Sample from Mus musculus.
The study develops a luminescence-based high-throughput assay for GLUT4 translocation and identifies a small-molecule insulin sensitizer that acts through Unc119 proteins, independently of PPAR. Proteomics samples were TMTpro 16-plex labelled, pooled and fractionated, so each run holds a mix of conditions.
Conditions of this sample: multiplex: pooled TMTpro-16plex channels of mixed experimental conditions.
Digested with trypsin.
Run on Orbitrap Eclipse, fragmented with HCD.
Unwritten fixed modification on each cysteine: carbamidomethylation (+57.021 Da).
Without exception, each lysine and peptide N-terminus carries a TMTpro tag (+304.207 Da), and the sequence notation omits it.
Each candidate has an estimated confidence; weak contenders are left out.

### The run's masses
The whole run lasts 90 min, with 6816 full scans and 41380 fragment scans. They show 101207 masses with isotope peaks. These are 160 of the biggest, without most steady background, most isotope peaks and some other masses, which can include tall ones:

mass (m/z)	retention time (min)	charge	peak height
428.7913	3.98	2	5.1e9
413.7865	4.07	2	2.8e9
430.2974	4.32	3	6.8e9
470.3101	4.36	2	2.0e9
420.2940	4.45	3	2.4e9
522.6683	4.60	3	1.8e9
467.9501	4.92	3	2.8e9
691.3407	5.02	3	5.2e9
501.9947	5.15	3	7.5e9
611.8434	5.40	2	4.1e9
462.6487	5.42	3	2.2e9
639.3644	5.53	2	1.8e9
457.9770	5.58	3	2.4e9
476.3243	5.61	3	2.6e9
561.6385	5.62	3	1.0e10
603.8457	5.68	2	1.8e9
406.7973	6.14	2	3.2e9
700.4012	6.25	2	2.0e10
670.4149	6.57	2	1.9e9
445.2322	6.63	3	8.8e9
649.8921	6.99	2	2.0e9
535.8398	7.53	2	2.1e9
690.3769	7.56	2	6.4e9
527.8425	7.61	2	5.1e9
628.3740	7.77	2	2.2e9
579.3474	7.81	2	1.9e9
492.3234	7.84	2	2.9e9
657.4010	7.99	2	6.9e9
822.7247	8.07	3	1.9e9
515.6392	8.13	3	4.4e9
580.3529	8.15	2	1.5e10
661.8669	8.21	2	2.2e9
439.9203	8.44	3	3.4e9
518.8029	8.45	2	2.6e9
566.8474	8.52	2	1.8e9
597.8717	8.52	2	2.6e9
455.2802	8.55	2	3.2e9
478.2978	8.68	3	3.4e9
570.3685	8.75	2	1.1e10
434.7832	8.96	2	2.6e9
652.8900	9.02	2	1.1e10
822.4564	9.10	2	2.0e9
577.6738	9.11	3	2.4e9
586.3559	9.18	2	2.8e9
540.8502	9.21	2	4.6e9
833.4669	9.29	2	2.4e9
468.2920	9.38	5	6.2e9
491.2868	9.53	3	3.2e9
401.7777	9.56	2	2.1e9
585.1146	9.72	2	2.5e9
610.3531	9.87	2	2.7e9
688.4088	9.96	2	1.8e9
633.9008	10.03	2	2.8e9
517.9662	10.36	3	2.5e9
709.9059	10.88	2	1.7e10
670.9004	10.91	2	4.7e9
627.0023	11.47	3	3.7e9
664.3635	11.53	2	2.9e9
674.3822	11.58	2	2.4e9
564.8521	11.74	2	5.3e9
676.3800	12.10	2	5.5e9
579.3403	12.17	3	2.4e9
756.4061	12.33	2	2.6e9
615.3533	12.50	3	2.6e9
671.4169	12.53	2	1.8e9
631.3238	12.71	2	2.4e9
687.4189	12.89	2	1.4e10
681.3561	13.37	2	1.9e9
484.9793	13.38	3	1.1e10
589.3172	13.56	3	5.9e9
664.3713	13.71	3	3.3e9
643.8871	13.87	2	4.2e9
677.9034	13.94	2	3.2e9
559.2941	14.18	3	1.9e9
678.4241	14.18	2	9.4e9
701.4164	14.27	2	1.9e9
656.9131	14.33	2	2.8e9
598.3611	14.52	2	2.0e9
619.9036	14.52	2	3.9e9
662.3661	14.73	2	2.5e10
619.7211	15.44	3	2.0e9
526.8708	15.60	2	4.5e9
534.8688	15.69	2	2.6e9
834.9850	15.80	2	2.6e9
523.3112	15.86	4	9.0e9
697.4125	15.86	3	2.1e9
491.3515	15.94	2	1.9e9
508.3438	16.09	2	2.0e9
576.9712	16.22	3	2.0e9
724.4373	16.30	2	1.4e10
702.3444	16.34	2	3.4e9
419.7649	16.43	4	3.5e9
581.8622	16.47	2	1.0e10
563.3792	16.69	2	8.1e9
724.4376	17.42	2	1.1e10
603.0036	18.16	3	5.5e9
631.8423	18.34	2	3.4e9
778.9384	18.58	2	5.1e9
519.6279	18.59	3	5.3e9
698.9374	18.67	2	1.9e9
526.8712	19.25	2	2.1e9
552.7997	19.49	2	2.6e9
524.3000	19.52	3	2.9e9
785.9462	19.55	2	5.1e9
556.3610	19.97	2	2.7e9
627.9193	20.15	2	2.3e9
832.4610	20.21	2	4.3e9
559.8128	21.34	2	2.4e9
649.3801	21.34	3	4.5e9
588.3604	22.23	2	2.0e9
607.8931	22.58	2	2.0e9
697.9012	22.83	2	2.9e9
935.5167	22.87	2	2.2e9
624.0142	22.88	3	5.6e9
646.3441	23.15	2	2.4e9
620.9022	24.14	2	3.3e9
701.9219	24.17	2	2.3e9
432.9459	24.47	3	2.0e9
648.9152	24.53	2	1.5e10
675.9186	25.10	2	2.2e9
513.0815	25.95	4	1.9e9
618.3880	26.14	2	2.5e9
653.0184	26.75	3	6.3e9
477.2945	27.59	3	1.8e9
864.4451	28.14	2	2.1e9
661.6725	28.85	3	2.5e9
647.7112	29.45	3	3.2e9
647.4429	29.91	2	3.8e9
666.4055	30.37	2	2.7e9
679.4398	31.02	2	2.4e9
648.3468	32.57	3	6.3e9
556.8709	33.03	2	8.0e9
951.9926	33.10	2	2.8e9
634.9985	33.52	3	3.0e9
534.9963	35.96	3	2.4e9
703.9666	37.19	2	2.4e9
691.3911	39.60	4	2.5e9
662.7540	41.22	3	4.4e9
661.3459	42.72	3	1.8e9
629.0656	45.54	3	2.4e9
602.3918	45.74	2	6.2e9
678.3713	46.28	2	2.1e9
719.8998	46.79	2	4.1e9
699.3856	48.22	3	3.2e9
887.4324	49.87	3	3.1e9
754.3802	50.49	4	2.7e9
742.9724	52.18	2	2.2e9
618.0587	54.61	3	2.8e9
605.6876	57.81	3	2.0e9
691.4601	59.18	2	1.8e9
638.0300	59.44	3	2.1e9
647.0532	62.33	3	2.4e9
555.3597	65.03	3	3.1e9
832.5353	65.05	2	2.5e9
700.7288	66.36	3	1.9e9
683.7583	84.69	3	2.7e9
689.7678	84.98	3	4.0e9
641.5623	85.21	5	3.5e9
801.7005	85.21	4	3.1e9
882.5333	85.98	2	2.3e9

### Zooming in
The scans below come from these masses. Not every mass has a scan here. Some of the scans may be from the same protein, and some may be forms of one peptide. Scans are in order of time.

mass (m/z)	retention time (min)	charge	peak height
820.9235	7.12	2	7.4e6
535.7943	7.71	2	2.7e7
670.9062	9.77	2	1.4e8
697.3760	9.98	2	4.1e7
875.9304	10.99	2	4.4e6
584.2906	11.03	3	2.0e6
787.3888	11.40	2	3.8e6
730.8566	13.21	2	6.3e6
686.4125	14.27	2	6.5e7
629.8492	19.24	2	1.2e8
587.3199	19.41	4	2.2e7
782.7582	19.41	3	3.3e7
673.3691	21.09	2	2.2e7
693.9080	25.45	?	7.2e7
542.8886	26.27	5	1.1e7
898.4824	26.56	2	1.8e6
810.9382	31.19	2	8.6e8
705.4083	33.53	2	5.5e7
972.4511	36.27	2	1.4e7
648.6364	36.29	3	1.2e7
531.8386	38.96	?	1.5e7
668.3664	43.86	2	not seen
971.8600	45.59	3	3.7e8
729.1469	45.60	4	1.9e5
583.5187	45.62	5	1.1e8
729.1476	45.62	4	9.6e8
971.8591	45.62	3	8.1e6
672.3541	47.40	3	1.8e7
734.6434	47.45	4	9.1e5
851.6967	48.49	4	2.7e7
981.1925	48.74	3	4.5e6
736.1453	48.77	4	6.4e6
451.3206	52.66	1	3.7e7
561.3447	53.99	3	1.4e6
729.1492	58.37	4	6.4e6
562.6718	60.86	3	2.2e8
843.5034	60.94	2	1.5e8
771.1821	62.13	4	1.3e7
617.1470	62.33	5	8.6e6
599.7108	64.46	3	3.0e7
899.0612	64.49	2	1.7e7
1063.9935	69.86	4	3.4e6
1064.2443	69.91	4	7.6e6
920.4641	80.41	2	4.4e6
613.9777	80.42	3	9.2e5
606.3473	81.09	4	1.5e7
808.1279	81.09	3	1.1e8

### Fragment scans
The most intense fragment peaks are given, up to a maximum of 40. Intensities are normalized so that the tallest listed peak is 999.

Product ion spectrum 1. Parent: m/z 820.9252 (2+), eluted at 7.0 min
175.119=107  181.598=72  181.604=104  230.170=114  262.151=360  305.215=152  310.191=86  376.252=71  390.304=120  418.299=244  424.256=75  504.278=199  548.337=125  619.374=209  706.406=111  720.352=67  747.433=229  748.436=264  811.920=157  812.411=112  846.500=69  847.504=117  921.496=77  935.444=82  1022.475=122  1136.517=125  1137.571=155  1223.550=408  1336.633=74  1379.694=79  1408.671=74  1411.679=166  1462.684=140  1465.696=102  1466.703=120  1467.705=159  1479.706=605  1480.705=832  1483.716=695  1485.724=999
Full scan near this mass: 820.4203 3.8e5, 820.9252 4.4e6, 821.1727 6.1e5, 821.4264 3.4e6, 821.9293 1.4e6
Suggested sequence: LSNSSQSELESR
P(correct): 99%
Marked peaks: {"175.12": "y1", "262.15": "y2", "305.22": "whole tag", "390.30": "a1", "418.30": "b1", "504.28": "y4", "619.37": "b3", "706.41": "b4", "720.35": "y6", "811.92": "p-18(2+)", "812.41": "p-17(2+)", "921.50": "b6", "935.44": "y8", "1022.48": "y9", "1136.52": "y10", "1137.57": "b8", "1223.55": "y11", "1379.69": "b10"}

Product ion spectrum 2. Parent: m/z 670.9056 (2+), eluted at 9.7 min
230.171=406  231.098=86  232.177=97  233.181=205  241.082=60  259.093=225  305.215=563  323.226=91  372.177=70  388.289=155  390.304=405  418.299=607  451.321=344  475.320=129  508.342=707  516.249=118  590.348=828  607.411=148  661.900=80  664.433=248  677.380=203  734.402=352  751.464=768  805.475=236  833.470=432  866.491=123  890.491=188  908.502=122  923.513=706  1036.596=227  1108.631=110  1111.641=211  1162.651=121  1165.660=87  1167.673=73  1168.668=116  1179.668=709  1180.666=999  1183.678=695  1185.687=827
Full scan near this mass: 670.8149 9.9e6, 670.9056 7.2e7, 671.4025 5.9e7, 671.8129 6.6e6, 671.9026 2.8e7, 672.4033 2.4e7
Suggested sequence: IGDSGVGK
P(correct): 70%
Other possibilities: LGDSGVGK [30%]
Marked peaks for the first candidate: {"305.22": "whole tag", "390.30": "a1", "418.30": "b1", "451.32": "y1", "475.32": "b2", "508.34": "y2", "590.35": "b3", "607.41": "y3", "661.90": "p-18(2+)", "664.43": "y4", "677.38": "b4", "734.40": "b5", "751.46": "y5", "805.48": "a6", "833.47": "b6", "866.49": "y6", "890.49": "b7", "923.51": "y7"}

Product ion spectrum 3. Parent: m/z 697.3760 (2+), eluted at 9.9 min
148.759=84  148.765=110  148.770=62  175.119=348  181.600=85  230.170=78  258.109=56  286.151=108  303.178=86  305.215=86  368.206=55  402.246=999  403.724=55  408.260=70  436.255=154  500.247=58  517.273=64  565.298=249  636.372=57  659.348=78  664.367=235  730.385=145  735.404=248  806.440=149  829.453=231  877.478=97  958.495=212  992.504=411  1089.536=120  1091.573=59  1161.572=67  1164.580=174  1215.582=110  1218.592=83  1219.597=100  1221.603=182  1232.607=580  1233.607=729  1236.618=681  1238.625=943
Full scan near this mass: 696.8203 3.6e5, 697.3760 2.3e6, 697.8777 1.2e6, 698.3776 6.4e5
Suggested sequence: MEVAAADVQR
P(correct): 99%
Marked peaks: {"175.12": "y1", "258.11": "int AAD", "286.15": "y2-17", "303.18": "y2", "305.22": "whole tag", "402.25": "y3", "408.26": "a1", "436.26": "b1", "500.25": "y4-17", "517.27": "y4", "565.30": "b2", "636.37": "a3", "659.35": "y6", "664.37": "b3", "730.39": "y7", "735.40": "b4", "806.44": "b5", "829.45": "y8", "877.48": "b6", "958.50": "y9", "992.50": "b7", "1091.57": "b8"}

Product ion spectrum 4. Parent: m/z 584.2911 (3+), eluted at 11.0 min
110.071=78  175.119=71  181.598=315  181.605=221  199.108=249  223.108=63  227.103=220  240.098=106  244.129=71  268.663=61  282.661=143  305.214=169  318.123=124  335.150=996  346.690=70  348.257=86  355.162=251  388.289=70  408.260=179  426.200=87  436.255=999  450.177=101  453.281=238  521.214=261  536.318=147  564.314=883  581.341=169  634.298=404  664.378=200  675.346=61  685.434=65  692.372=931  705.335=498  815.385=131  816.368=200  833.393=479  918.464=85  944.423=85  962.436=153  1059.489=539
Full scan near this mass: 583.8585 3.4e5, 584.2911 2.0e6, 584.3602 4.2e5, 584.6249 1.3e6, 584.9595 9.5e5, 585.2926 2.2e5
Suggested sequence: MQQPEQALADCR
P(correct): 99%
Marked peaks: {"175.12": "y1", "199.11": "int PE-28", "227.10": "int PE", "305.21": "whole tag", "318.12": "y2-17", "335.15": "y2", "355.16": "int QPE", "408.26": "a1", "426.20": "int PEQA", "436.26": "b1", "450.18": "y3", "521.21": "y4", "536.32": "a2", "564.31": "b2", "634.30": "y5", "664.38": "a3", "675.35": "b3-17", "692.37": "b3", "705.34": "y6", "815.39": "y7-18", "816.37": "y7-17", "833.39": "y7", "918.46": "b5", "944.42": "y8-18", "962.44": "y8", "1059.49": "y9"}

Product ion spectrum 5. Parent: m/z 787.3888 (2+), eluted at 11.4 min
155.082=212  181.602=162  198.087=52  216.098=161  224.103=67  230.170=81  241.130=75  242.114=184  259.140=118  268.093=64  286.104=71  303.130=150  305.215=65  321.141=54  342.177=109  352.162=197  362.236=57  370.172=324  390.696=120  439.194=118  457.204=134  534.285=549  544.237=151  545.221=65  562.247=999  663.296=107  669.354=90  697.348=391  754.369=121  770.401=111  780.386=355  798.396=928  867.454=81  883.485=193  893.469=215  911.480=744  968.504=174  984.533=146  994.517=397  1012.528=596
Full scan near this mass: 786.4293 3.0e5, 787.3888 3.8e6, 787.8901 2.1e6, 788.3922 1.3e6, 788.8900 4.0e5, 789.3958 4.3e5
Suggested sequence: GGDYTLTPGSQSS
P(correct): 99%
Marked peaks: {"155.08": "int PG", "198.09": "int SQ-18", "216.10": "int SQ", "224.10": "int PGS-18", "242.11": "int PGS", "303.13": "y3-18", "305.22": "whole tag", "321.14": "y3", "362.24": "b1", "370.17": "int PGSQ", "457.20": "int PGSQS", "534.29": "b3", "544.24": "y6-18", "545.22": "y6-17", "562.25": "y6", "663.30": "y7", "669.35": "a4", "697.35": "b4", "770.40": "a5", "780.39": "b5-18", "798.40": "b5", "883.49": "a6", "893.47": "b6-18", "911.48": "b6", "984.53": "a7", "994.52": "b7-18", "1012.53": "b7"}

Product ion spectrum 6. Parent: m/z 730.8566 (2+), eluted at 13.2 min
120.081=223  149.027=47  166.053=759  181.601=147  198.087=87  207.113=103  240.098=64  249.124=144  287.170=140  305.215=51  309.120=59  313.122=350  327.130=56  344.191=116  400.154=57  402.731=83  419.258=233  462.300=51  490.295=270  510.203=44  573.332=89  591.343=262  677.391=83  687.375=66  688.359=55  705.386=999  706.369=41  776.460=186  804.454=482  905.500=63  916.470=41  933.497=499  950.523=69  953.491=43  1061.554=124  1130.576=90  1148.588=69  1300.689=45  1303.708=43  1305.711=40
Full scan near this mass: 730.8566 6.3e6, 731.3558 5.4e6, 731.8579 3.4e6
Suggested sequence: NATNVEQSFM(+15.99)
P(correct): 99%
Marked peaks: {"120.08": "Imm-F", "166.05": "y1", "249.12": "y2-64", "305.22": "whole tag", "313.12": "y2", "400.15": "y3", "419.26": "b1", "462.30": "a2", "490.30": "b2", "510.20": "y4-18", "573.33": "b3-18", "591.34": "b3", "677.39": "a4", "687.38": "b4-18", "688.36": "b4-17", "705.39": "b4", "776.46": "a5", "804.45": "b5", "905.50": "a6", "916.47": "b6-17", "933.50": "b6", "1061.55": "b7", "1130.58": "b8-18", "1148.59": "b8"}

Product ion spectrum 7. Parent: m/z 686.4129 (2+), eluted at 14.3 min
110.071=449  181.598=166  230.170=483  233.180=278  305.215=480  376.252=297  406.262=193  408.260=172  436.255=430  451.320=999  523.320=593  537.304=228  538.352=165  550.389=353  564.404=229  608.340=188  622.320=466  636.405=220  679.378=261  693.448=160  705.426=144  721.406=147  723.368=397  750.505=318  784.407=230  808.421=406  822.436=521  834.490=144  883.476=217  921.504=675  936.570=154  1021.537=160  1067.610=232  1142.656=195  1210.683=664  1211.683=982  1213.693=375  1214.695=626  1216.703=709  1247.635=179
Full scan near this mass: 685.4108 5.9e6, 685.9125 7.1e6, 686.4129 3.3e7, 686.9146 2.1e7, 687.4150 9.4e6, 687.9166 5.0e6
Suggested sequence: TMAAEIK
P(correct): 99%
Marked peaks: {"305.22": "whole tag", "406.26": "b1", "451.32": "y1", "537.30": "b2", "564.40": "y2", "608.34": "b3", "679.38": "b4", "693.45": "y3", "808.42": "b5", "921.50": "b6"}

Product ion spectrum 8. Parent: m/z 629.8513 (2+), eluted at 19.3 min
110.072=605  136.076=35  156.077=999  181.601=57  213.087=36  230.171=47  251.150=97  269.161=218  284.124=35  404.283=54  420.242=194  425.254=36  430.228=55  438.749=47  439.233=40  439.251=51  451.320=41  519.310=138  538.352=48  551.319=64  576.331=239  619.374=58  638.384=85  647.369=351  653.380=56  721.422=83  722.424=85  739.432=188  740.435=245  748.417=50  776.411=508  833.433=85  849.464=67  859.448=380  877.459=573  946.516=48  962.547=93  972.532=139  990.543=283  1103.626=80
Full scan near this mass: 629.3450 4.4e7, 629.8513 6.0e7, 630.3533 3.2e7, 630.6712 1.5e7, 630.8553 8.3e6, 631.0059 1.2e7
Suggested sequence: DVGAETLLH
P(correct): 99%
Marked peaks: {"110.07": "Imm-H", "156.08": "y1", "251.15": "y2-18", "269.16": "y2", "420.24": "b1", "519.31": "b2", "576.33": "b3", "619.37": "a4", "647.37": "b4", "748.42": "a5", "776.41": "b5", "849.46": "a6", "859.45": "b6-18", "877.46": "b6", "962.55": "a7", "972.53": "b7-18", "990.54": "b7", "1103.63": "b8"}

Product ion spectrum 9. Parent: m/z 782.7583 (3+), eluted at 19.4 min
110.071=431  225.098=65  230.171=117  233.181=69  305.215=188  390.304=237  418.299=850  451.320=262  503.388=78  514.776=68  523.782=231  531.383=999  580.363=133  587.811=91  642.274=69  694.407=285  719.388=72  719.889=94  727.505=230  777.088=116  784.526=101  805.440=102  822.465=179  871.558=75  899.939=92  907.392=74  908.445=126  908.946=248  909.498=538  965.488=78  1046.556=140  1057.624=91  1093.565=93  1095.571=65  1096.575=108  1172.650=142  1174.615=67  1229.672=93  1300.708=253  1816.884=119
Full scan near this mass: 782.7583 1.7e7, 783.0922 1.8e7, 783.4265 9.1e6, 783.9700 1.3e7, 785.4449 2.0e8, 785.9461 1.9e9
Suggested sequence: LLPVGSADDGAHSQNEK
P(correct): 99%
Marked peaks: {"110.07": "Imm-H", "225.10": "int HS", "305.22": "whole tag", "390.30": "a1", "418.30": "b1", "451.32": "y1", "503.39": "a2", "514.78": "y6-18(2+)", "523.78": "y6(2+)", "531.38": "b2", "580.36": "y2", "587.81": "y8(2+)", "694.41": "y3", "719.39": "b12(2+)", "719.89": "b12(2+) isotope", "727.51": "b4", "777.09": "p-17(3+)", "784.53": "b5", "805.44": "y4-17", "822.47": "y4", "871.56": "b6", "899.94": "y15-17(2+)", "908.45": "y15(2+)", "908.95": "y15(2+) isotope", "909.50": "y5", "1046.56": "y6", "1057.62": "b8", "1172.65": "b9", "1174.62": "y8", "1229.67": "b10", "1300.71": "b11"}

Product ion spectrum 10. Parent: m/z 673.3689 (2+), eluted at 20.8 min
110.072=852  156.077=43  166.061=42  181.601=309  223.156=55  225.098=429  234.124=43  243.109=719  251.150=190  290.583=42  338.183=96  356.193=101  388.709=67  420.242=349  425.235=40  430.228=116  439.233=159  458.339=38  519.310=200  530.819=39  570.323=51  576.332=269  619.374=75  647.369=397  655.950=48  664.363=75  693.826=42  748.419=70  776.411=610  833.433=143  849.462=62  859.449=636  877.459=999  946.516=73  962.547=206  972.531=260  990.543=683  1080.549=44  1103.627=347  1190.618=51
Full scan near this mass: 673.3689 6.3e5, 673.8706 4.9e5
Against scan 8, the neutral mass is about 87.04 Da heavier. Shared peaks include scan 8's b1, b2, b3, b4, b5, b6, b7 and b8. Moved by the same mass: scan 8's y1 to 243.11 (y2 here), y2 to 356.19 (y3 here).
Suggested sequence: DVGAETLLHS
P(correct): 99%
Marked peaks: {"110.07": "Imm-H", "223.16": "int LH-28", "225.10": "y2-18", "243.11": "y2", "251.15": "int LH", "338.18": "y3-18", "356.19": "y3", "420.24": "b1", "519.31": "b2", "570.32": "y5", "576.33": "b3", "619.37": "a4", "647.37": "b4", "664.36": "p-18(2+)", "748.42": "a5", "776.41": "b5", "849.46": "a6", "859.45": "b6-18", "877.46": "b6", "962.55": "a7", "972.53": "b7-18", "990.54": "b7", "1103.63": "b8"}

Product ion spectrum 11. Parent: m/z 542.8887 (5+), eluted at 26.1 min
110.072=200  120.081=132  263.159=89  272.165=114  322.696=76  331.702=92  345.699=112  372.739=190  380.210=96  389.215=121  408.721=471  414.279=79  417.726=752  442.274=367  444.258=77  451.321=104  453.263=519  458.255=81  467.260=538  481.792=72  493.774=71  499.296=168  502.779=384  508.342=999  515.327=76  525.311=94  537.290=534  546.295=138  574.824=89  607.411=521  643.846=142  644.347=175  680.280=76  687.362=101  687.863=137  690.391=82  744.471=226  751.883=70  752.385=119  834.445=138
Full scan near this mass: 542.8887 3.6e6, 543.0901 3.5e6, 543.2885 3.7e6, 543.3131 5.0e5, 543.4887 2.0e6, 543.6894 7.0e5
Suggested sequence: not identified

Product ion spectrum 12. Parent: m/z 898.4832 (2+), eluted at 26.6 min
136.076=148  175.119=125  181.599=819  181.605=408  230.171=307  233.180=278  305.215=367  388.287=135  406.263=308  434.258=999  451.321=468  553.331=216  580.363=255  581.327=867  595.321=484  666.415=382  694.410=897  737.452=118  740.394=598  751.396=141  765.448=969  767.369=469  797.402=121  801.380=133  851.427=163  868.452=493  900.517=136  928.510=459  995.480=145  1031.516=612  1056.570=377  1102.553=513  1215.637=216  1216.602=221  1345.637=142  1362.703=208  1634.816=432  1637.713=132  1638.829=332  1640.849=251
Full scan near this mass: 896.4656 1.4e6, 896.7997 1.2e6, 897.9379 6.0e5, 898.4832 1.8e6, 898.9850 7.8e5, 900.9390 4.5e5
Suggested sequence: EFLAYQCEK
P(correct): 99%
Marked peaks: {"136.08": "Imm-Y", "305.22": "whole tag", "406.26": "a1", "434.26": "b1", "451.32": "y1", "553.33": "a2", "580.36": "y2", "581.33": "b2", "666.42": "a3", "694.41": "b3", "737.45": "a4", "740.39": "y3", "765.45": "b4", "851.43": "y4-17", "868.45": "y4", "900.52": "a5", "928.51": "b5", "1031.52": "y5", "1056.57": "b6", "1102.55": "y6", "1215.64": "y7", "1216.60": "b7", "1345.64": "b8", "1362.70": "y8"}

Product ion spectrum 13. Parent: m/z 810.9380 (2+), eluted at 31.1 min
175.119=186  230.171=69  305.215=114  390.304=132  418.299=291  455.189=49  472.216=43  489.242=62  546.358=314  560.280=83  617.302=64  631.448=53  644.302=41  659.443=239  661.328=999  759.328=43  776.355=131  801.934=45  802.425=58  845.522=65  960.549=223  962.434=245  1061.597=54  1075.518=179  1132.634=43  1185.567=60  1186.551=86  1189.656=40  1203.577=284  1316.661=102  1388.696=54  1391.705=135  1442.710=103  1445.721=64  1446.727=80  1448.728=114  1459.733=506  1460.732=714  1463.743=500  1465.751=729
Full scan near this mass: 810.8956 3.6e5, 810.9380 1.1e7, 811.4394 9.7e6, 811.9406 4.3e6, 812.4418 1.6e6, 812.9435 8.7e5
Suggested sequence: LQIWDTAGQER
P(correct): 55%
Other possibilities: LQLWDTAGQER [35%]
Marked peaks for the first candidate: {"175.12": "y1", "305.22": "whole tag", "390.30": "a1", "418.30": "b1", "472.22": "y4-17", "489.24": "y4", "546.36": "b2", "560.28": "y5", "631.45": "a3", "644.30": "y6-17", "659.44": "b3", "661.33": "y6", "759.33": "y7-17", "776.36": "y7", "801.93": "p-18(2+)", "802.43": "p-17(2+)", "845.52": "b4", "960.55": "b5", "962.43": "y8", "1061.60": "b6", "1075.52": "y9", "1132.63": "b7", "1185.57": "y10-18", "1186.55": "y10-17", "1189.66": "b8", "1203.58": "y10"}

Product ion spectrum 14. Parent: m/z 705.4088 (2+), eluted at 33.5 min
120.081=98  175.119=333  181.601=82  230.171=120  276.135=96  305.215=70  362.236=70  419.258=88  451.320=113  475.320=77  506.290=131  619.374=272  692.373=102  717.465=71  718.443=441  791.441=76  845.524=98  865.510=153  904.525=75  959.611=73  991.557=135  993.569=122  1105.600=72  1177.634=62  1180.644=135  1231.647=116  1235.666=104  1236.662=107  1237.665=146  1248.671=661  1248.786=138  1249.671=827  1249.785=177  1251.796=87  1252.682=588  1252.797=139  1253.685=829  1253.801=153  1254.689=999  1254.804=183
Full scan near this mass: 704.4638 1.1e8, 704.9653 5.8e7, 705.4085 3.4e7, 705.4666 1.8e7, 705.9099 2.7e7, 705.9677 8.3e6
Suggested sequence: NSLVFQLER
P(correct): 99%
Marked peaks: {"120.08": "Imm-F", "175.12": "y1", "305.22": "whole tag", "419.26": "b1", "506.29": "b2", "619.37": "b3", "692.37": "y5", "718.44": "b4", "791.44": "y6", "865.51": "b5", "904.53": "y7", "991.56": "y8", "993.57": "b6"}

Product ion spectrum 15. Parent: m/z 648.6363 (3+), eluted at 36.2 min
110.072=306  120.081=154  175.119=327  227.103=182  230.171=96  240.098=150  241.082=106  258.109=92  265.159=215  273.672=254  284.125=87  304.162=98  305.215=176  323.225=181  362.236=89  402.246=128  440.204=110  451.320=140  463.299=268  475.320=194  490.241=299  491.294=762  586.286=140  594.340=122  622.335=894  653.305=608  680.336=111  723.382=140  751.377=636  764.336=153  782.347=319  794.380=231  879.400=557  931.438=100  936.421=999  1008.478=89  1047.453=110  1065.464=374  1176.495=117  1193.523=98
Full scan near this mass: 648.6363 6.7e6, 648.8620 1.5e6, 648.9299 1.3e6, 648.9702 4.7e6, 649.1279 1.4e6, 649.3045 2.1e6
Suggested sequence: WMEQEGPEYWER
P(correct): 99%
Marked peaks: {"175.12": "y1", "227.10": "int PE", "240.10": "int EQ-18", "258.11": "int EQ", "284.13": "int EGP", "304.16": "y2", "305.22": "whole tag", "440.20": "y6(2+)", "463.30": "a1", "490.24": "y3", "491.29": "b1", "594.34": "a2", "622.34": "b2", "653.31": "y4", "723.38": "a3", "751.38": "b3", "764.34": "y5-18", "782.35": "y5", "879.40": "y6", "936.42": "y7", "1008.48": "b5", "1047.45": "y8-18", "1065.46": "y8", "1176.50": "y9-17", "1193.52": "y9"}

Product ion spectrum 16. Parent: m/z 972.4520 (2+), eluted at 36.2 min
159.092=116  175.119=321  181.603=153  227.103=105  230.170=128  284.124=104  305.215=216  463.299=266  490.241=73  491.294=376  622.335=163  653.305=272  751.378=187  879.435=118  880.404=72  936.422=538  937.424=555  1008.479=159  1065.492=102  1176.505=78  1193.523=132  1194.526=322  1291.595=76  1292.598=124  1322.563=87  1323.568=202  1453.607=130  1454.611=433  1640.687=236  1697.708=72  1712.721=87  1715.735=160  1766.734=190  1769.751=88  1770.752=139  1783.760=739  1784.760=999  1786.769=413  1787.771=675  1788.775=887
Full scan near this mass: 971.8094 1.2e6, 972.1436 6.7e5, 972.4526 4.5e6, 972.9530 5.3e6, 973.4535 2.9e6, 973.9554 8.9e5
The same neutral mass as scan 15, at another charge and at about the same time. Shared peaks include that scan's b2, b3, b5, y1, y3, y4, y7 and y9.
Suggested sequence: WMEQEGPEYWER
P(correct): 99%
Marked peaks: {"159.09": "Imm-W", "175.12": "y1", "284.12": "int EGP", "305.22": "whole tag", "463.30": "a1", "490.24": "y3", "491.29": "b1", "622.34": "b2", "653.31": "y4", "751.38": "b3", "879.44": "b4", "936.42": "y7", "937.42": "y7 isotope", "1008.48": "b5", "1065.49": "b6", "1176.51": "y9-17", "1193.52": "y9", "1291.60": "b8", "1322.56": "y10", "1453.61": "y11"}

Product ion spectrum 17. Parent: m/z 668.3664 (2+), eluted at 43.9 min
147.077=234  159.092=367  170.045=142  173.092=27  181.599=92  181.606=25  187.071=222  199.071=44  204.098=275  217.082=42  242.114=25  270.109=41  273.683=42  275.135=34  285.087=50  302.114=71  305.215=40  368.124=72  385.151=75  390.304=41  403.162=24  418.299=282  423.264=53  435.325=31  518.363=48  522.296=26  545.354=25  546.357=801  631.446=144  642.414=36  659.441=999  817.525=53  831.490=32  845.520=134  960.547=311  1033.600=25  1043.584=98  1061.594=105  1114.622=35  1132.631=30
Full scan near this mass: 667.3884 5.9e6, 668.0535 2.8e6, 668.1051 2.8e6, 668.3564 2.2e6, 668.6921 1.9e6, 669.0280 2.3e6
Suggested sequence: LQIWDTAGQ
P(correct): 50%
Other possibilities: LQLWDTAGQ [20%]; IQIWDTAGQ [20%]
Marked peaks for the first candidate: {"147.08": "y1", "159.09": "Imm-W", "173.09": "int TA", "187.07": "y2-17", "199.07": "int DT-18", "204.10": "y2", "217.08": "int DT", "275.14": "y3", "302.11": "int WD", "305.22": "whole tag", "385.15": "int WDT-18", "390.30": "a1", "403.16": "int WDT", "418.30": "b1", "518.36": "a2", "546.36": "b2", "631.45": "a3", "642.41": "b3-17", "659.44": "b3", "817.53": "a4", "845.52": "b4", "960.55": "b5", "1033.60": "a6", "1043.58": "b6-18", "1061.59": "b6", "1114.62": "b7-18", "1132.63": "b7"}

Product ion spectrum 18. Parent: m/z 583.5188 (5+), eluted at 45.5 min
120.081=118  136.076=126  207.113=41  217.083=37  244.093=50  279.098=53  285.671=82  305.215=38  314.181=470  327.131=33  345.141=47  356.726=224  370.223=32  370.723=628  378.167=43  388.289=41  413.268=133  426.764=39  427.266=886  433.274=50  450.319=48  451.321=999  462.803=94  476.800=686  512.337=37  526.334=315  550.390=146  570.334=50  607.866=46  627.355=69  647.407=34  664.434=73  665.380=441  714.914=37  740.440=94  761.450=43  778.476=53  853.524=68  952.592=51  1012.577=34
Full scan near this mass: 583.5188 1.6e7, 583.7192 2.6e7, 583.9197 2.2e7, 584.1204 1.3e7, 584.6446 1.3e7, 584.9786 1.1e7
Suggested sequence: GAHGIIVVYDVTDQESFNNVK
P(correct): 99%
Marked peaks: {"120.08": "Imm-F", "136.08": "Imm-Y", "217.08": "int TD", "244.09": "int DQ", "279.10": "int YD", "285.67": "b3(2+)", "305.22": "whole tag", "314.18": "b4(2+)", "327.13": "int TDQ-18", "345.14": "int TDQ", "370.72": "b5(2+)", "378.17": "int VYD", "427.27": "b6(2+)", "433.27": "b2", "451.32": "y1", "476.80": "b7(2+)", "526.33": "b8(2+)", "550.39": "y2", "570.33": "b3", "607.87": "b9(2+)", "627.36": "b4", "647.41": "y3-17", "664.43": "y3", "665.38": "b10(2+)", "714.91": "b11(2+)", "740.44": "b5", "761.45": "y4-17", "778.48": "y4", "853.52": "b6", "952.59": "b7", "1012.58": "y6"}

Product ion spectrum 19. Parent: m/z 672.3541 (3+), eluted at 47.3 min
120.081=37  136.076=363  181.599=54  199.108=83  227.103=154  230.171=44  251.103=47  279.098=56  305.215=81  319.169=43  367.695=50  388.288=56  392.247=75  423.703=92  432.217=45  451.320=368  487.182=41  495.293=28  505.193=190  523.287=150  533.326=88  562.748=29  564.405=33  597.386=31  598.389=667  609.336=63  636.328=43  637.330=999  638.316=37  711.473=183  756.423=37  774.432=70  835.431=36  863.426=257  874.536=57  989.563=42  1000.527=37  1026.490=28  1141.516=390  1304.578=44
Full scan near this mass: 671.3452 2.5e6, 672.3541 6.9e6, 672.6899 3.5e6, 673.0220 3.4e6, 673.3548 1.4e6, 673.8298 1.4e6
Suggested sequence: SMNPEYDYLFK
P(correct): 99%
Marked peaks: {"120.08": "Imm-F", "136.08": "Imm-Y", "199.11": "int PE-28", "227.10": "int PE", "251.10": "int YD-28", "279.10": "int YD", "305.22": "whole tag", "392.25": "b1", "451.32": "y1", "505.19": "int PEYD", "523.29": "b2", "598.39": "y2", "609.34": "a3", "637.33": "b3", "711.47": "y3", "835.43": "a5", "863.43": "b5", "874.54": "y4", "989.56": "y5", "1026.49": "b6", "1141.52": "b7", "1304.58": "b8"}

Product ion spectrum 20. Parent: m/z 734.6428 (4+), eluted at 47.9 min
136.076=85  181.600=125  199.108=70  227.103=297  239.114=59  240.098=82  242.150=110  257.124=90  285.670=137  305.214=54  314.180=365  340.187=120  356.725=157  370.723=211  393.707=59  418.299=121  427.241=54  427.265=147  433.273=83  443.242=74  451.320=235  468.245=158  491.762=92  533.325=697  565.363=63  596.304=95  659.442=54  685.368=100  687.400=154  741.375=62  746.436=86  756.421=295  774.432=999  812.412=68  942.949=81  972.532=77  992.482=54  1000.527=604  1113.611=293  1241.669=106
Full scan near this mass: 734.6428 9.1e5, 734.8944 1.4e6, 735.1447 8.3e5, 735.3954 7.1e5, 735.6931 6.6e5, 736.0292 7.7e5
Suggested sequence: GAHGIIVVYDVTDQESFNNVK plus a sodium ion in place of a proton (+21.982 Da), site not determined
P(correct): 40%
Other possibilities: another sequence or form [60%]
Marked peaks: {"136.08": "Imm-Y", "285.67": "b3(2+)", "305.21": "whole tag", "314.18": "b4(2+)", "370.72": "b5(2+)", "427.27": "b6(2+)", "433.27": "b2", "451.32": "y1", "942.95": "y13(2+)", "992.48": "y14(2+)"}

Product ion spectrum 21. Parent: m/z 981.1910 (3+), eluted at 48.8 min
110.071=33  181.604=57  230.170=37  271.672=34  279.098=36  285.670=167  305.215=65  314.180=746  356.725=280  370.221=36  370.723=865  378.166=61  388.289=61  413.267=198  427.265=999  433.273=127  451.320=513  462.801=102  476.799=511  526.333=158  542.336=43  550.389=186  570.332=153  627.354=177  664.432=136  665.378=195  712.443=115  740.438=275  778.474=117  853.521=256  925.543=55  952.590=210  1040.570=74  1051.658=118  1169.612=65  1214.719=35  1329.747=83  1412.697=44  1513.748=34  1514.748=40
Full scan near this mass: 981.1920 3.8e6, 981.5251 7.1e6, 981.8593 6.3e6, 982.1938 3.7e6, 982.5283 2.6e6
Against scan 18, this peptide measures about 27.99 Da heavier. Shared peaks include that scan's b7, b7(2+), b8(2+), b10(2+), y1, y2, y3 and y4. Moved by the same mass: scan 18's y6 to 1040.57.
Suggested sequence: GAHGIIVVYDVTDQES(+27.99)FNNVK
P(correct): 90%
Marked peaks: {"110.07": "Imm-H", "279.10": "int YD", "285.67": "b3(2+)", "305.22": "whole tag", "314.18": "b4(2+)", "370.72": "b5(2+)", "378.17": "int VYD", "427.27": "b6(2+)", "433.27": "b2", "451.32": "y1", "476.80": "b7(2+)", "526.33": "b8(2+)", "542.34": "a3", "550.39": "y2", "570.33": "b3", "627.35": "b4", "664.43": "y3", "665.38": "b10(2+)", "712.44": "a5", "740.44": "b5", "778.47": "y4", "853.52": "b6", "925.54": "y5", "952.59": "b7", "1040.57": "y6", "1051.66": "b8", "1169.61": "y7", "1214.72": "b9", "1329.75": "b10", "1412.70": "y9", "1513.75": "y10", "1514.75": "y10 isotope"}

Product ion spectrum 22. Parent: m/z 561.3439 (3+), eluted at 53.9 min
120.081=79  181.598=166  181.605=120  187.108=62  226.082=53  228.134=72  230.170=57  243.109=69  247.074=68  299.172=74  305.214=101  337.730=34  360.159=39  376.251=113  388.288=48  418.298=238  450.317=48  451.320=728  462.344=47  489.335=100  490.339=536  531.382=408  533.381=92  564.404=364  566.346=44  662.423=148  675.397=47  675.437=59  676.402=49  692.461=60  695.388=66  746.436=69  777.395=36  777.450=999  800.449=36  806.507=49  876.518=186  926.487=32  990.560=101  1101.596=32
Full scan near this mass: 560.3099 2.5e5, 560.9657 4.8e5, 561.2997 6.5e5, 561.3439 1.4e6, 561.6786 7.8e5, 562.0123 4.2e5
Suggested sequence: LLMDVNQLK
P(correct): 99%
Marked peaks: {"243.11": "int NQ", "247.07": "int MD", "305.21": "whole tag", "360.16": "int LMD", "418.30": "b1", "451.32": "y1", "531.38": "b2", "564.40": "y2", "662.42": "b3", "675.44": "y3-17", "692.46": "y3", "777.45": "b4", "806.51": "y4", "876.52": "b5", "990.56": "b6", "1101.60": "b7-17"}

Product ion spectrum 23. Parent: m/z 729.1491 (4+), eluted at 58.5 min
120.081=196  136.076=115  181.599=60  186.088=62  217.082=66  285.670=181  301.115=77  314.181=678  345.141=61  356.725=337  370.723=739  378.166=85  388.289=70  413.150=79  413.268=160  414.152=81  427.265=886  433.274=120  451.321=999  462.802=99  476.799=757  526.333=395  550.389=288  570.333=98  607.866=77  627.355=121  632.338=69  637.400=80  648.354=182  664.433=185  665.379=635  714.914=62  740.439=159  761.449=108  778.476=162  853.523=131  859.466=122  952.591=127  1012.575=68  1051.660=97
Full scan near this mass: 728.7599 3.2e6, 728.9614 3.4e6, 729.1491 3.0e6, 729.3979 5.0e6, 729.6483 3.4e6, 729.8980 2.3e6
The same neutral mass as scan 18, at another charge, but 13 min later. Recurring here: scan 18's b9(2+), b10(2+), b11(2+), y1, y2, y3, y4 and y6.
Suggested sequence: GAHGIIVVYDVTDQESFNNVK
P(correct): 99%
Marked peaks: {"120.08": "Imm-F", "136.08": "Imm-Y", "217.08": "int TD", "285.67": "b3(2+)", "314.18": "b4(2+)", "345.14": "int TDQ", "370.72": "b5(2+)", "378.17": "int VYD", "427.27": "b6(2+)", "433.27": "b2", "451.32": "y1", "476.80": "b7(2+)", "526.33": "b8(2+)", "550.39": "y2", "570.33": "b3", "607.87": "b9(2+)", "627.36": "b4", "664.43": "y3", "665.38": "b10(2+)", "714.91": "b11(2+)", "740.44": "b5", "761.45": "y4-17", "778.48": "y4", "853.52": "b6", "952.59": "b7", "1012.58": "y6", "1051.66": "b8"}

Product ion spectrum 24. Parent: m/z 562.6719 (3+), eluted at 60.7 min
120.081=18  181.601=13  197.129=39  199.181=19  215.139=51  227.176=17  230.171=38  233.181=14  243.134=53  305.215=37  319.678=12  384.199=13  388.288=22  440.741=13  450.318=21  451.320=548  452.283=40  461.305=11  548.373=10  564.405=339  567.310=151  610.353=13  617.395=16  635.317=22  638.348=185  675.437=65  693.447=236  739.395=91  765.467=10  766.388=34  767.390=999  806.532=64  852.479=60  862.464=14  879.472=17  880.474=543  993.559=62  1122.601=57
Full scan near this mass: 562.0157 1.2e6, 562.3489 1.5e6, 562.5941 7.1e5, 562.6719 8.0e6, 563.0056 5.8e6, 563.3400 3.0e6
Suggested sequence: FDAELLEIK
P(correct): 99%
Marked peaks: {"120.08": "Imm-F", "199.18": "int LL-28", "215.14": "int EL-28", "227.18": "int LL", "243.13": "int EL", "305.22": "whole tag", "451.32": "y1", "452.28": "b1", "564.41": "y2", "567.31": "b2", "610.35": "a3", "638.35": "b3", "675.44": "y3-18", "693.45": "y3", "739.40": "a4", "767.39": "b4", "806.53": "y4", "852.48": "a5", "862.46": "b5-18", "880.47": "b5", "993.56": "b6", "1122.60": "b7"}

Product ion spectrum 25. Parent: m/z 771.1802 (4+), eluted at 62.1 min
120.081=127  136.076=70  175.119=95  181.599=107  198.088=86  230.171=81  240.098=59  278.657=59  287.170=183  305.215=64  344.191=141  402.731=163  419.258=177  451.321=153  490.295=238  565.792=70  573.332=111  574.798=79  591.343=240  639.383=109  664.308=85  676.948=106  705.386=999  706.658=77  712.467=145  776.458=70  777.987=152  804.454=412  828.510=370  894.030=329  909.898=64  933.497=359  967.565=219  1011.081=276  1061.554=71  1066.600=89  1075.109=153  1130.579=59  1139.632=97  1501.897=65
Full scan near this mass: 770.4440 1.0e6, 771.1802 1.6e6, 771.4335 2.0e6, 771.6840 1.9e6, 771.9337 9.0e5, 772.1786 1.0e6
Against scan 6, this peptide measures about 1620.99 Da heavier. Shared peaks include scan 6's b1, b2, b3, b4, b5, b6 and b7.
Suggested sequence: NATNVEQSFMTMAAEIKKR
P(correct): 99%
Marked peaks: {"120.08": "Imm-F", "175.12": "y1", "305.22": "whole tag", "419.26": "b1", "490.30": "b2", "573.33": "b3-18", "591.34": "b3", "676.95": "y6(2+)", "705.39": "b4", "712.47": "y7(2+)", "776.46": "a5", "777.99": "y8(2+)", "804.45": "b5", "828.51": "y9(2+)", "894.03": "y10(2+)", "933.50": "b6", "967.57": "y11(2+)", "1011.08": "y12(2+)", "1061.55": "b7", "1066.60": "y13-17(2+)", "1075.11": "y13(2+)", "1130.58": "b8-18", "1139.63": "y14(2+)"}

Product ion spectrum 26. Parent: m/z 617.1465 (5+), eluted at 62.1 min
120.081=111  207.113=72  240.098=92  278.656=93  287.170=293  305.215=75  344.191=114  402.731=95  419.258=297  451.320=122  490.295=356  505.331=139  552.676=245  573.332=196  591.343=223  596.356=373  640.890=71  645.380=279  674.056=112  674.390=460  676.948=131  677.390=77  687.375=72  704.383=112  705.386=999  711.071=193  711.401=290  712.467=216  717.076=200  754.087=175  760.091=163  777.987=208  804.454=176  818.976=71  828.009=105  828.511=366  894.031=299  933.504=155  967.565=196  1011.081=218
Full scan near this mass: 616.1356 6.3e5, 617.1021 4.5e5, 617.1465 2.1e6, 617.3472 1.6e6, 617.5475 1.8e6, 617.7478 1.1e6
The same neutral mass as scan 25, at another charge and at about the same time. Recurring here: scan 25's b6, y6(2+), y7(2+), y8(2+), y9(2+), y10(2+), y11(2+) and y12(2+).
Suggested sequence: NATNVEQSFMTMAAEIKKR
P(correct): 99%
Marked peaks: {"120.08": "Imm-F", "305.22": "whole tag", "419.26": "b1", "490.30": "b2", "552.68": "y9(3+)", "573.33": "b3-18", "591.34": "b3", "596.36": "y10(3+)", "645.38": "y11(3+)", "674.39": "y12(3+)", "676.95": "y6(2+)", "677.39": "a4", "687.38": "b4-18", "705.39": "b4", "712.47": "y7(2+)", "717.08": "y13(3+)", "760.09": "y14(3+)", "777.99": "y8(2+)", "804.45": "b5", "828.51": "y9(2+)", "894.03": "y10(2+)", "933.50": "b6", "967.57": "y11(2+)", "1011.08": "y12(2+)"}

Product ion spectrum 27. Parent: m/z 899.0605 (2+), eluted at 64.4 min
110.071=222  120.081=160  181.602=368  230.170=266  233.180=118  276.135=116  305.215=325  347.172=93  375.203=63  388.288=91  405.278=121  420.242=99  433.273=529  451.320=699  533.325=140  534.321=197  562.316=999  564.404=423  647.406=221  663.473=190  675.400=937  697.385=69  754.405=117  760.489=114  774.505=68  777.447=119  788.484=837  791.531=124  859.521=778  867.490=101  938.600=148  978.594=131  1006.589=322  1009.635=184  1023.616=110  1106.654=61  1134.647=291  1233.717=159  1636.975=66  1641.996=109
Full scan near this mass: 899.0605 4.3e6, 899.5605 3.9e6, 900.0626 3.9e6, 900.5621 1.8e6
Suggested sequence: QELLAFQVLK
P(correct): 99%
Marked peaks: {"120.08": "Imm-F", "276.14": "int FQ", "305.22": "whole tag", "347.17": "int AFQ", "375.20": "int FQV", "405.28": "a1", "433.27": "b1", "451.32": "y1", "534.32": "a2", "562.32": "b2", "564.40": "y2", "647.41": "a3", "663.47": "y3", "675.40": "b3", "760.49": "a4", "774.51": "y4-17", "788.48": "b4", "791.53": "y4", "859.52": "b5", "938.60": "y5", "978.59": "a6", "1006.59": "b6", "1009.64": "y6", "1106.65": "a7", "1134.65": "b7", "1233.72": "b8"}

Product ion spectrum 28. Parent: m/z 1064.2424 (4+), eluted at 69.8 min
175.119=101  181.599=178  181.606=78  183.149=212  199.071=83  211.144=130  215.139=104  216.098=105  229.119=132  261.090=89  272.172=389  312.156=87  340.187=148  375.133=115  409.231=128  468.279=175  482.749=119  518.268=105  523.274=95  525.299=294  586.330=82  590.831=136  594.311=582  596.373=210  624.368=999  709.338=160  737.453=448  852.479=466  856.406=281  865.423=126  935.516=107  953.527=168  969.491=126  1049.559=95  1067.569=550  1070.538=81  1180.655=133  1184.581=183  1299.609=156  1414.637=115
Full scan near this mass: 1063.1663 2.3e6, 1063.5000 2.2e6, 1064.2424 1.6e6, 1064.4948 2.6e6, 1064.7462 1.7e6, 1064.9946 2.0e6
Suggested sequence: YGVLDTNIENMELTPLEQDDEDDDNTLFDANHPR picked at isotope +1
P(correct): 95%
Marked peaks: {"175.12": "y1", "183.15": "int PL-28", "211.14": "int PL", "215.14": "int LT", "216.10": "int TN", "229.12": "int LD", "261.09": "int ME", "272.17": "y2", "340.19": "int PLE", "375.13": "int ENM", "409.23": "y3", "468.28": "b1", "523.27": "y4", "525.30": "b2", "594.31": "y5", "596.37": "a3", "624.37": "b3", "709.34": "y6", "737.45": "b4", "852.48": "b5", "856.41": "y7", "935.52": "b6-18", "953.53": "b6", "969.49": "y8", "1049.56": "b7-18", "1067.57": "b7", "1070.54": "y9", "1180.66": "b8", "1184.58": "y10", "1299.61": "y11", "1414.64": "y12"}

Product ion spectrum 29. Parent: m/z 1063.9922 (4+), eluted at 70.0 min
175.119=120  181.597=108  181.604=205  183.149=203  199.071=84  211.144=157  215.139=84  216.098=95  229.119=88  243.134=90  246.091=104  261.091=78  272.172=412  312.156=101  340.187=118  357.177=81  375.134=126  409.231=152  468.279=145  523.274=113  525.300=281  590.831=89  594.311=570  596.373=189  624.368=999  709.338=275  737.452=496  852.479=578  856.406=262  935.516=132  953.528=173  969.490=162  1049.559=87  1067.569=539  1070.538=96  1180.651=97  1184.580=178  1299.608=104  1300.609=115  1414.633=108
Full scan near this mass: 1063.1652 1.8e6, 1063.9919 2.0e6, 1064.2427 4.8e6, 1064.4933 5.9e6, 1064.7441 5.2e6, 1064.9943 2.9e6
Suggested sequence: YGVLDTNIENMELTPLEQDDEDDDNTLFDANHPR
P(correct): 99%
Marked peaks: {"175.12": "y1", "183.15": "int PL-28", "211.14": "int PL", "215.14": "int LT", "216.10": "int TN", "229.12": "int LD", "243.13": "int IE", "246.09": "int NM", "261.09": "int ME", "272.17": "y2", "340.19": "int PLE", "357.18": "int NIE", "375.13": "int ENM", "409.23": "y3", "468.28": "b1", "523.27": "y4", "525.30": "b2", "594.31": "y5", "596.37": "a3", "624.37": "b3", "709.34": "y6", "737.45": "b4", "852.48": "b5", "856.41": "y7", "935.52": "b6-18", "953.53": "b6", "969.49": "y8", "1049.56": "b7-18", "1067.57": "b7", "1070.54": "y9", "1180.65": "b8", "1184.58": "y10", "1299.61": "y11", "1300.61": "y11 isotope", "1414.63": "y12"}

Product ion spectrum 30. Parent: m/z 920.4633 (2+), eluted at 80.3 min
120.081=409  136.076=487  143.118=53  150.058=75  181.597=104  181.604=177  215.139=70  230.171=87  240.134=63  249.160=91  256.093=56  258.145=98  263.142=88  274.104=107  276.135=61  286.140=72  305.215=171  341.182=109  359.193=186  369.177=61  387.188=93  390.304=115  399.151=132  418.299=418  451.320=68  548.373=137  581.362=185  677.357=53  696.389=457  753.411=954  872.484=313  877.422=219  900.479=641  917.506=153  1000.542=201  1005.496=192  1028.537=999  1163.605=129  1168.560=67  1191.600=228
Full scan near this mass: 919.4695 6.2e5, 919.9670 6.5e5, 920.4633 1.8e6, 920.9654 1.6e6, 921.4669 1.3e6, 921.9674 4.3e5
Suggested sequence: LYDGFQYLTN(+0.98)GIM
P(correct): 90%
Marked peaks: {"120.08": "Imm-F", "136.08": "Imm-Y", "150.06": "y1", "215.14": "int LT", "256.09": "int TN(+0.98)G-18", "263.14": "y2", "274.10": "int TN(+0.98)G", "276.14": "int FQ", "286.14": "int N(+0.98)GI", "305.22": "whole tag", "387.19": "int LTN(+0.98)G", "390.30": "a1", "418.30": "b1", "581.36": "b2", "696.39": "b3", "753.41": "b4", "872.48": "a5", "900.48": "b5", "1000.54": "a6", "1028.54": "b6", "1163.61": "a7", "1191.60": "b7"}

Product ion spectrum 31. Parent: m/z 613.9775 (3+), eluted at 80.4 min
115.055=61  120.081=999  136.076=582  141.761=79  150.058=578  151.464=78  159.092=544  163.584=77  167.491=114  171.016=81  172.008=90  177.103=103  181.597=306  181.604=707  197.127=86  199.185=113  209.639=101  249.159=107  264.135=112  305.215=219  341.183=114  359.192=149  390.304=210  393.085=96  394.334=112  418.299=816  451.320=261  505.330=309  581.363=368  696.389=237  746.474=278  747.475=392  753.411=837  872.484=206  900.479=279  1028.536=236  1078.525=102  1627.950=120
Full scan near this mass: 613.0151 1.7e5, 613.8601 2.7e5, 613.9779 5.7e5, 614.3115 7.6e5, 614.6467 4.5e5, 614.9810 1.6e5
The same neutral mass as scan 30, at another charge and at about the same time. The peaks in common include that scan's b1, b2, b3, b4, b5, b6 and y1.
Suggested sequence: LYDGFQYLTN(+0.98)GIM
P(correct): 90%
Marked peaks: {"120.08": "Imm-F", "136.08": "Imm-Y", "150.06": "y1", "305.22": "whole tag", "390.30": "a1", "418.30": "b1", "581.36": "b2", "696.39": "b3", "753.41": "b4", "872.48": "a5", "900.48": "b5", "1028.54": "b6"}

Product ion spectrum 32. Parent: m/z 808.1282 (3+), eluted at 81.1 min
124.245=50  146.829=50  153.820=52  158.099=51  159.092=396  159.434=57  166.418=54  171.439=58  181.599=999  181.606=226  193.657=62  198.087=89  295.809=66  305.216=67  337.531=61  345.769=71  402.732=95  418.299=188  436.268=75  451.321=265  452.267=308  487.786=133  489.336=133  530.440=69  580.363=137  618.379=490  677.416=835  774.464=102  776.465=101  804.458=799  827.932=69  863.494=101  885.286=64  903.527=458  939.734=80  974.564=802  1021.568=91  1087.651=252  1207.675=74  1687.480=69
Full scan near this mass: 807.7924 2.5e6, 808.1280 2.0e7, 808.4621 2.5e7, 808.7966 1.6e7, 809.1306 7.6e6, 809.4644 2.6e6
Suggested sequence: LAEWVAIQSVSAWPEK
P(correct): 99%
Marked peaks: {"159.09": "Imm-W", "305.22": "whole tag", "418.30": "b1", "451.32": "y1", "489.34": "b2", "580.36": "y2", "618.38": "b3", "677.42": "y3", "776.47": "a4", "804.46": "b4", "863.49": "y4", "903.53": "b5", "974.56": "b6", "1021.57": "y6", "1087.65": "b7", "1207.68": "y8"}

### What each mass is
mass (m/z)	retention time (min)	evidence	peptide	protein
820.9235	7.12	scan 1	LSNSSQSELESR	Golga5
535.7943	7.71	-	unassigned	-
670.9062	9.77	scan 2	IGDSGVGK (I or L uncertain)	Rab1a (or a close relative)
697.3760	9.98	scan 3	MEVAAADVQR	Cndp2
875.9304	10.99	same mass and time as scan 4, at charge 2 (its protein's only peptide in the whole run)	MQQPEQALADCR	Stub1 (rests on one peptide)
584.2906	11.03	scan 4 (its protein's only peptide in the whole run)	MQQPEQALADCR	Stub1 (rests on one peptide)
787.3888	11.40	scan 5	GGDYTLTPGSQSS	H2-D1
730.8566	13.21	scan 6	NATNVEQSFM(+15.99)	Rab1a
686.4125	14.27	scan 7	TMAAEIK	Rab1a (or a close relative)
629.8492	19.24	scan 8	DVGAETLLH	Cndp2
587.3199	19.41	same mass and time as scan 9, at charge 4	LLPVGSADDGAHSQNEK	Cndp2
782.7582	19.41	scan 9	LLPVGSADDGAHSQNEK	Cndp2
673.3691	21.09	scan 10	DVGAETLLHS	Cndp2
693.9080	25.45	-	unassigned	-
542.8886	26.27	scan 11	unassigned	-
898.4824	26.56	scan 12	EFLAYQCEK	Atp6v1b2 (or a close relative)
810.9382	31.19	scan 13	LQIWDTAGQER (I or L uncertain)	Rab1a (or a close relative)
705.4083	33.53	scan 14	NSLVFQLER	Golga5
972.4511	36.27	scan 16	WMEQEGPEYWER	H2-D1 (or a close relative)
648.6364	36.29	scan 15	WMEQEGPEYWER	H2-D1 (or a close relative)
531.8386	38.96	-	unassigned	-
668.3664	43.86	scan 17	LQIWDTAGQ (I or L uncertain)	Rab1a (or a close relative)
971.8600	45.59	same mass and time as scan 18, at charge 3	GAHGIIVVYDVTDQESFNNVK	Rab1a
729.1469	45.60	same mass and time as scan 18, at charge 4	GAHGIIVVYDVTDQESFNNVK	Rab1a
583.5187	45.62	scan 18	GAHGIIVVYDVTDQESFNNVK	Rab1a
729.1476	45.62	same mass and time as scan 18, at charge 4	GAHGIIVVYDVTDQESFNNVK	Rab1a
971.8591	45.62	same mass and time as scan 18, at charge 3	GAHGIIVVYDVTDQESFNNVK	Rab1a
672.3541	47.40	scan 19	SMNPEYDYLFK	Rab1a
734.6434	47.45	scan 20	GAHGIIVVYDVTDQESFNNVK plus a sodium ion in place of a proton (+21.982 Da), site not determined (only a guess)	Rab1a, if the peptide is right
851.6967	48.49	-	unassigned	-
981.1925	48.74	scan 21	GAHGIIVVYDVTDQES(+27.99)FNNVK	Rab1a
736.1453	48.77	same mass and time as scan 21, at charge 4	GAHGIIVVYDVTDQES(+27.99)FNNVK	Rab1a
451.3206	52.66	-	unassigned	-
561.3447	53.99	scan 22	LLMDVNQLK	Abraxas1
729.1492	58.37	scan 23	GAHGIIVVYDVTDQESFNNVK	Rab1a
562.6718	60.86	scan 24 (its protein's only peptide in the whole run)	FDAELLEIK	Rwdd1 (rests on one peptide)
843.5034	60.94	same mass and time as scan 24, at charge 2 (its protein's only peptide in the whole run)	FDAELLEIK	Rwdd1 (rests on one peptide)
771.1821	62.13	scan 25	NATNVEQSFMTMAAEIKKR	Rab1a
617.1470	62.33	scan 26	NATNVEQSFMTMAAEIKKR	Rab1a
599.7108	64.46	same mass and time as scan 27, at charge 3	QELLAFQVLK	Pi4kb
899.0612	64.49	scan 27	QELLAFQVLK	Pi4kb
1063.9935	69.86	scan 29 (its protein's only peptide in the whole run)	YGVLDTNIENMELTPLEQDDEDDDNTLFDANHPR	Fam174a (rests on one peptide)
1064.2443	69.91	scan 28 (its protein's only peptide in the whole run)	YGVLDTNIENMELTPLEQDDEDDDNTLFDANHPR picked at isotope +1	Fam174a (rests on one peptide)
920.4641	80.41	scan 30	LYDGFQYLTN(+0.98)GIM	Pi4kb
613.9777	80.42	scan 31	LYDGFQYLTN(+0.98)GIM	Pi4kb
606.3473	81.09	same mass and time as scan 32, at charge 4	LAEWVAIQSVSAWPEK	Cndp2
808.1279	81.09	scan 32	LAEWVAIQSVSAWPEK	Cndp2

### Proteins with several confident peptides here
- Scans 1 and 14: 2 peptides of Golgin subfamily A member 5 (Golga5, Q9QYE6). These scans cover residues 577-588 and 611-619 of its 729 residues.
- Scans 2, 6, 7, 13, 17, 18, 19, 21, 23, 25 and 26: 8 peptides of Ras-related protein Rab-1A (Rab1a, P62821). These scans cover residues 3-13, 17-24, 62-72, 83-103 and 157-175 of its 205 residues. 4 of the peptides could also come from a close relative. Scan 20 may belong here too.
- Scans 3, 8, 9, 10 and 32: 5 peptides of Cytosolic non-specific dipeptidase (Cndp2, Q9D1A2). These scans cover residues 22-37, 45-54, 290-299 and 434-450 of its 475 residues.
- Scans 5, 15 and 16: 2 peptides of H-2 class I histocompatibility antigen, D-K alpha chain (H2-D1, P14426). These scans cover residues 75-86 and 341-353 of its 362 residues. 1 of the peptides could also come from a close relative.
- Scans 27, 30 and 31: 2 peptides of Phosphatidylinositol 4-kinase beta (Pi4kb, Q8BKC8). These scans cover residues 571-580 and 804-816 of its 816 residues.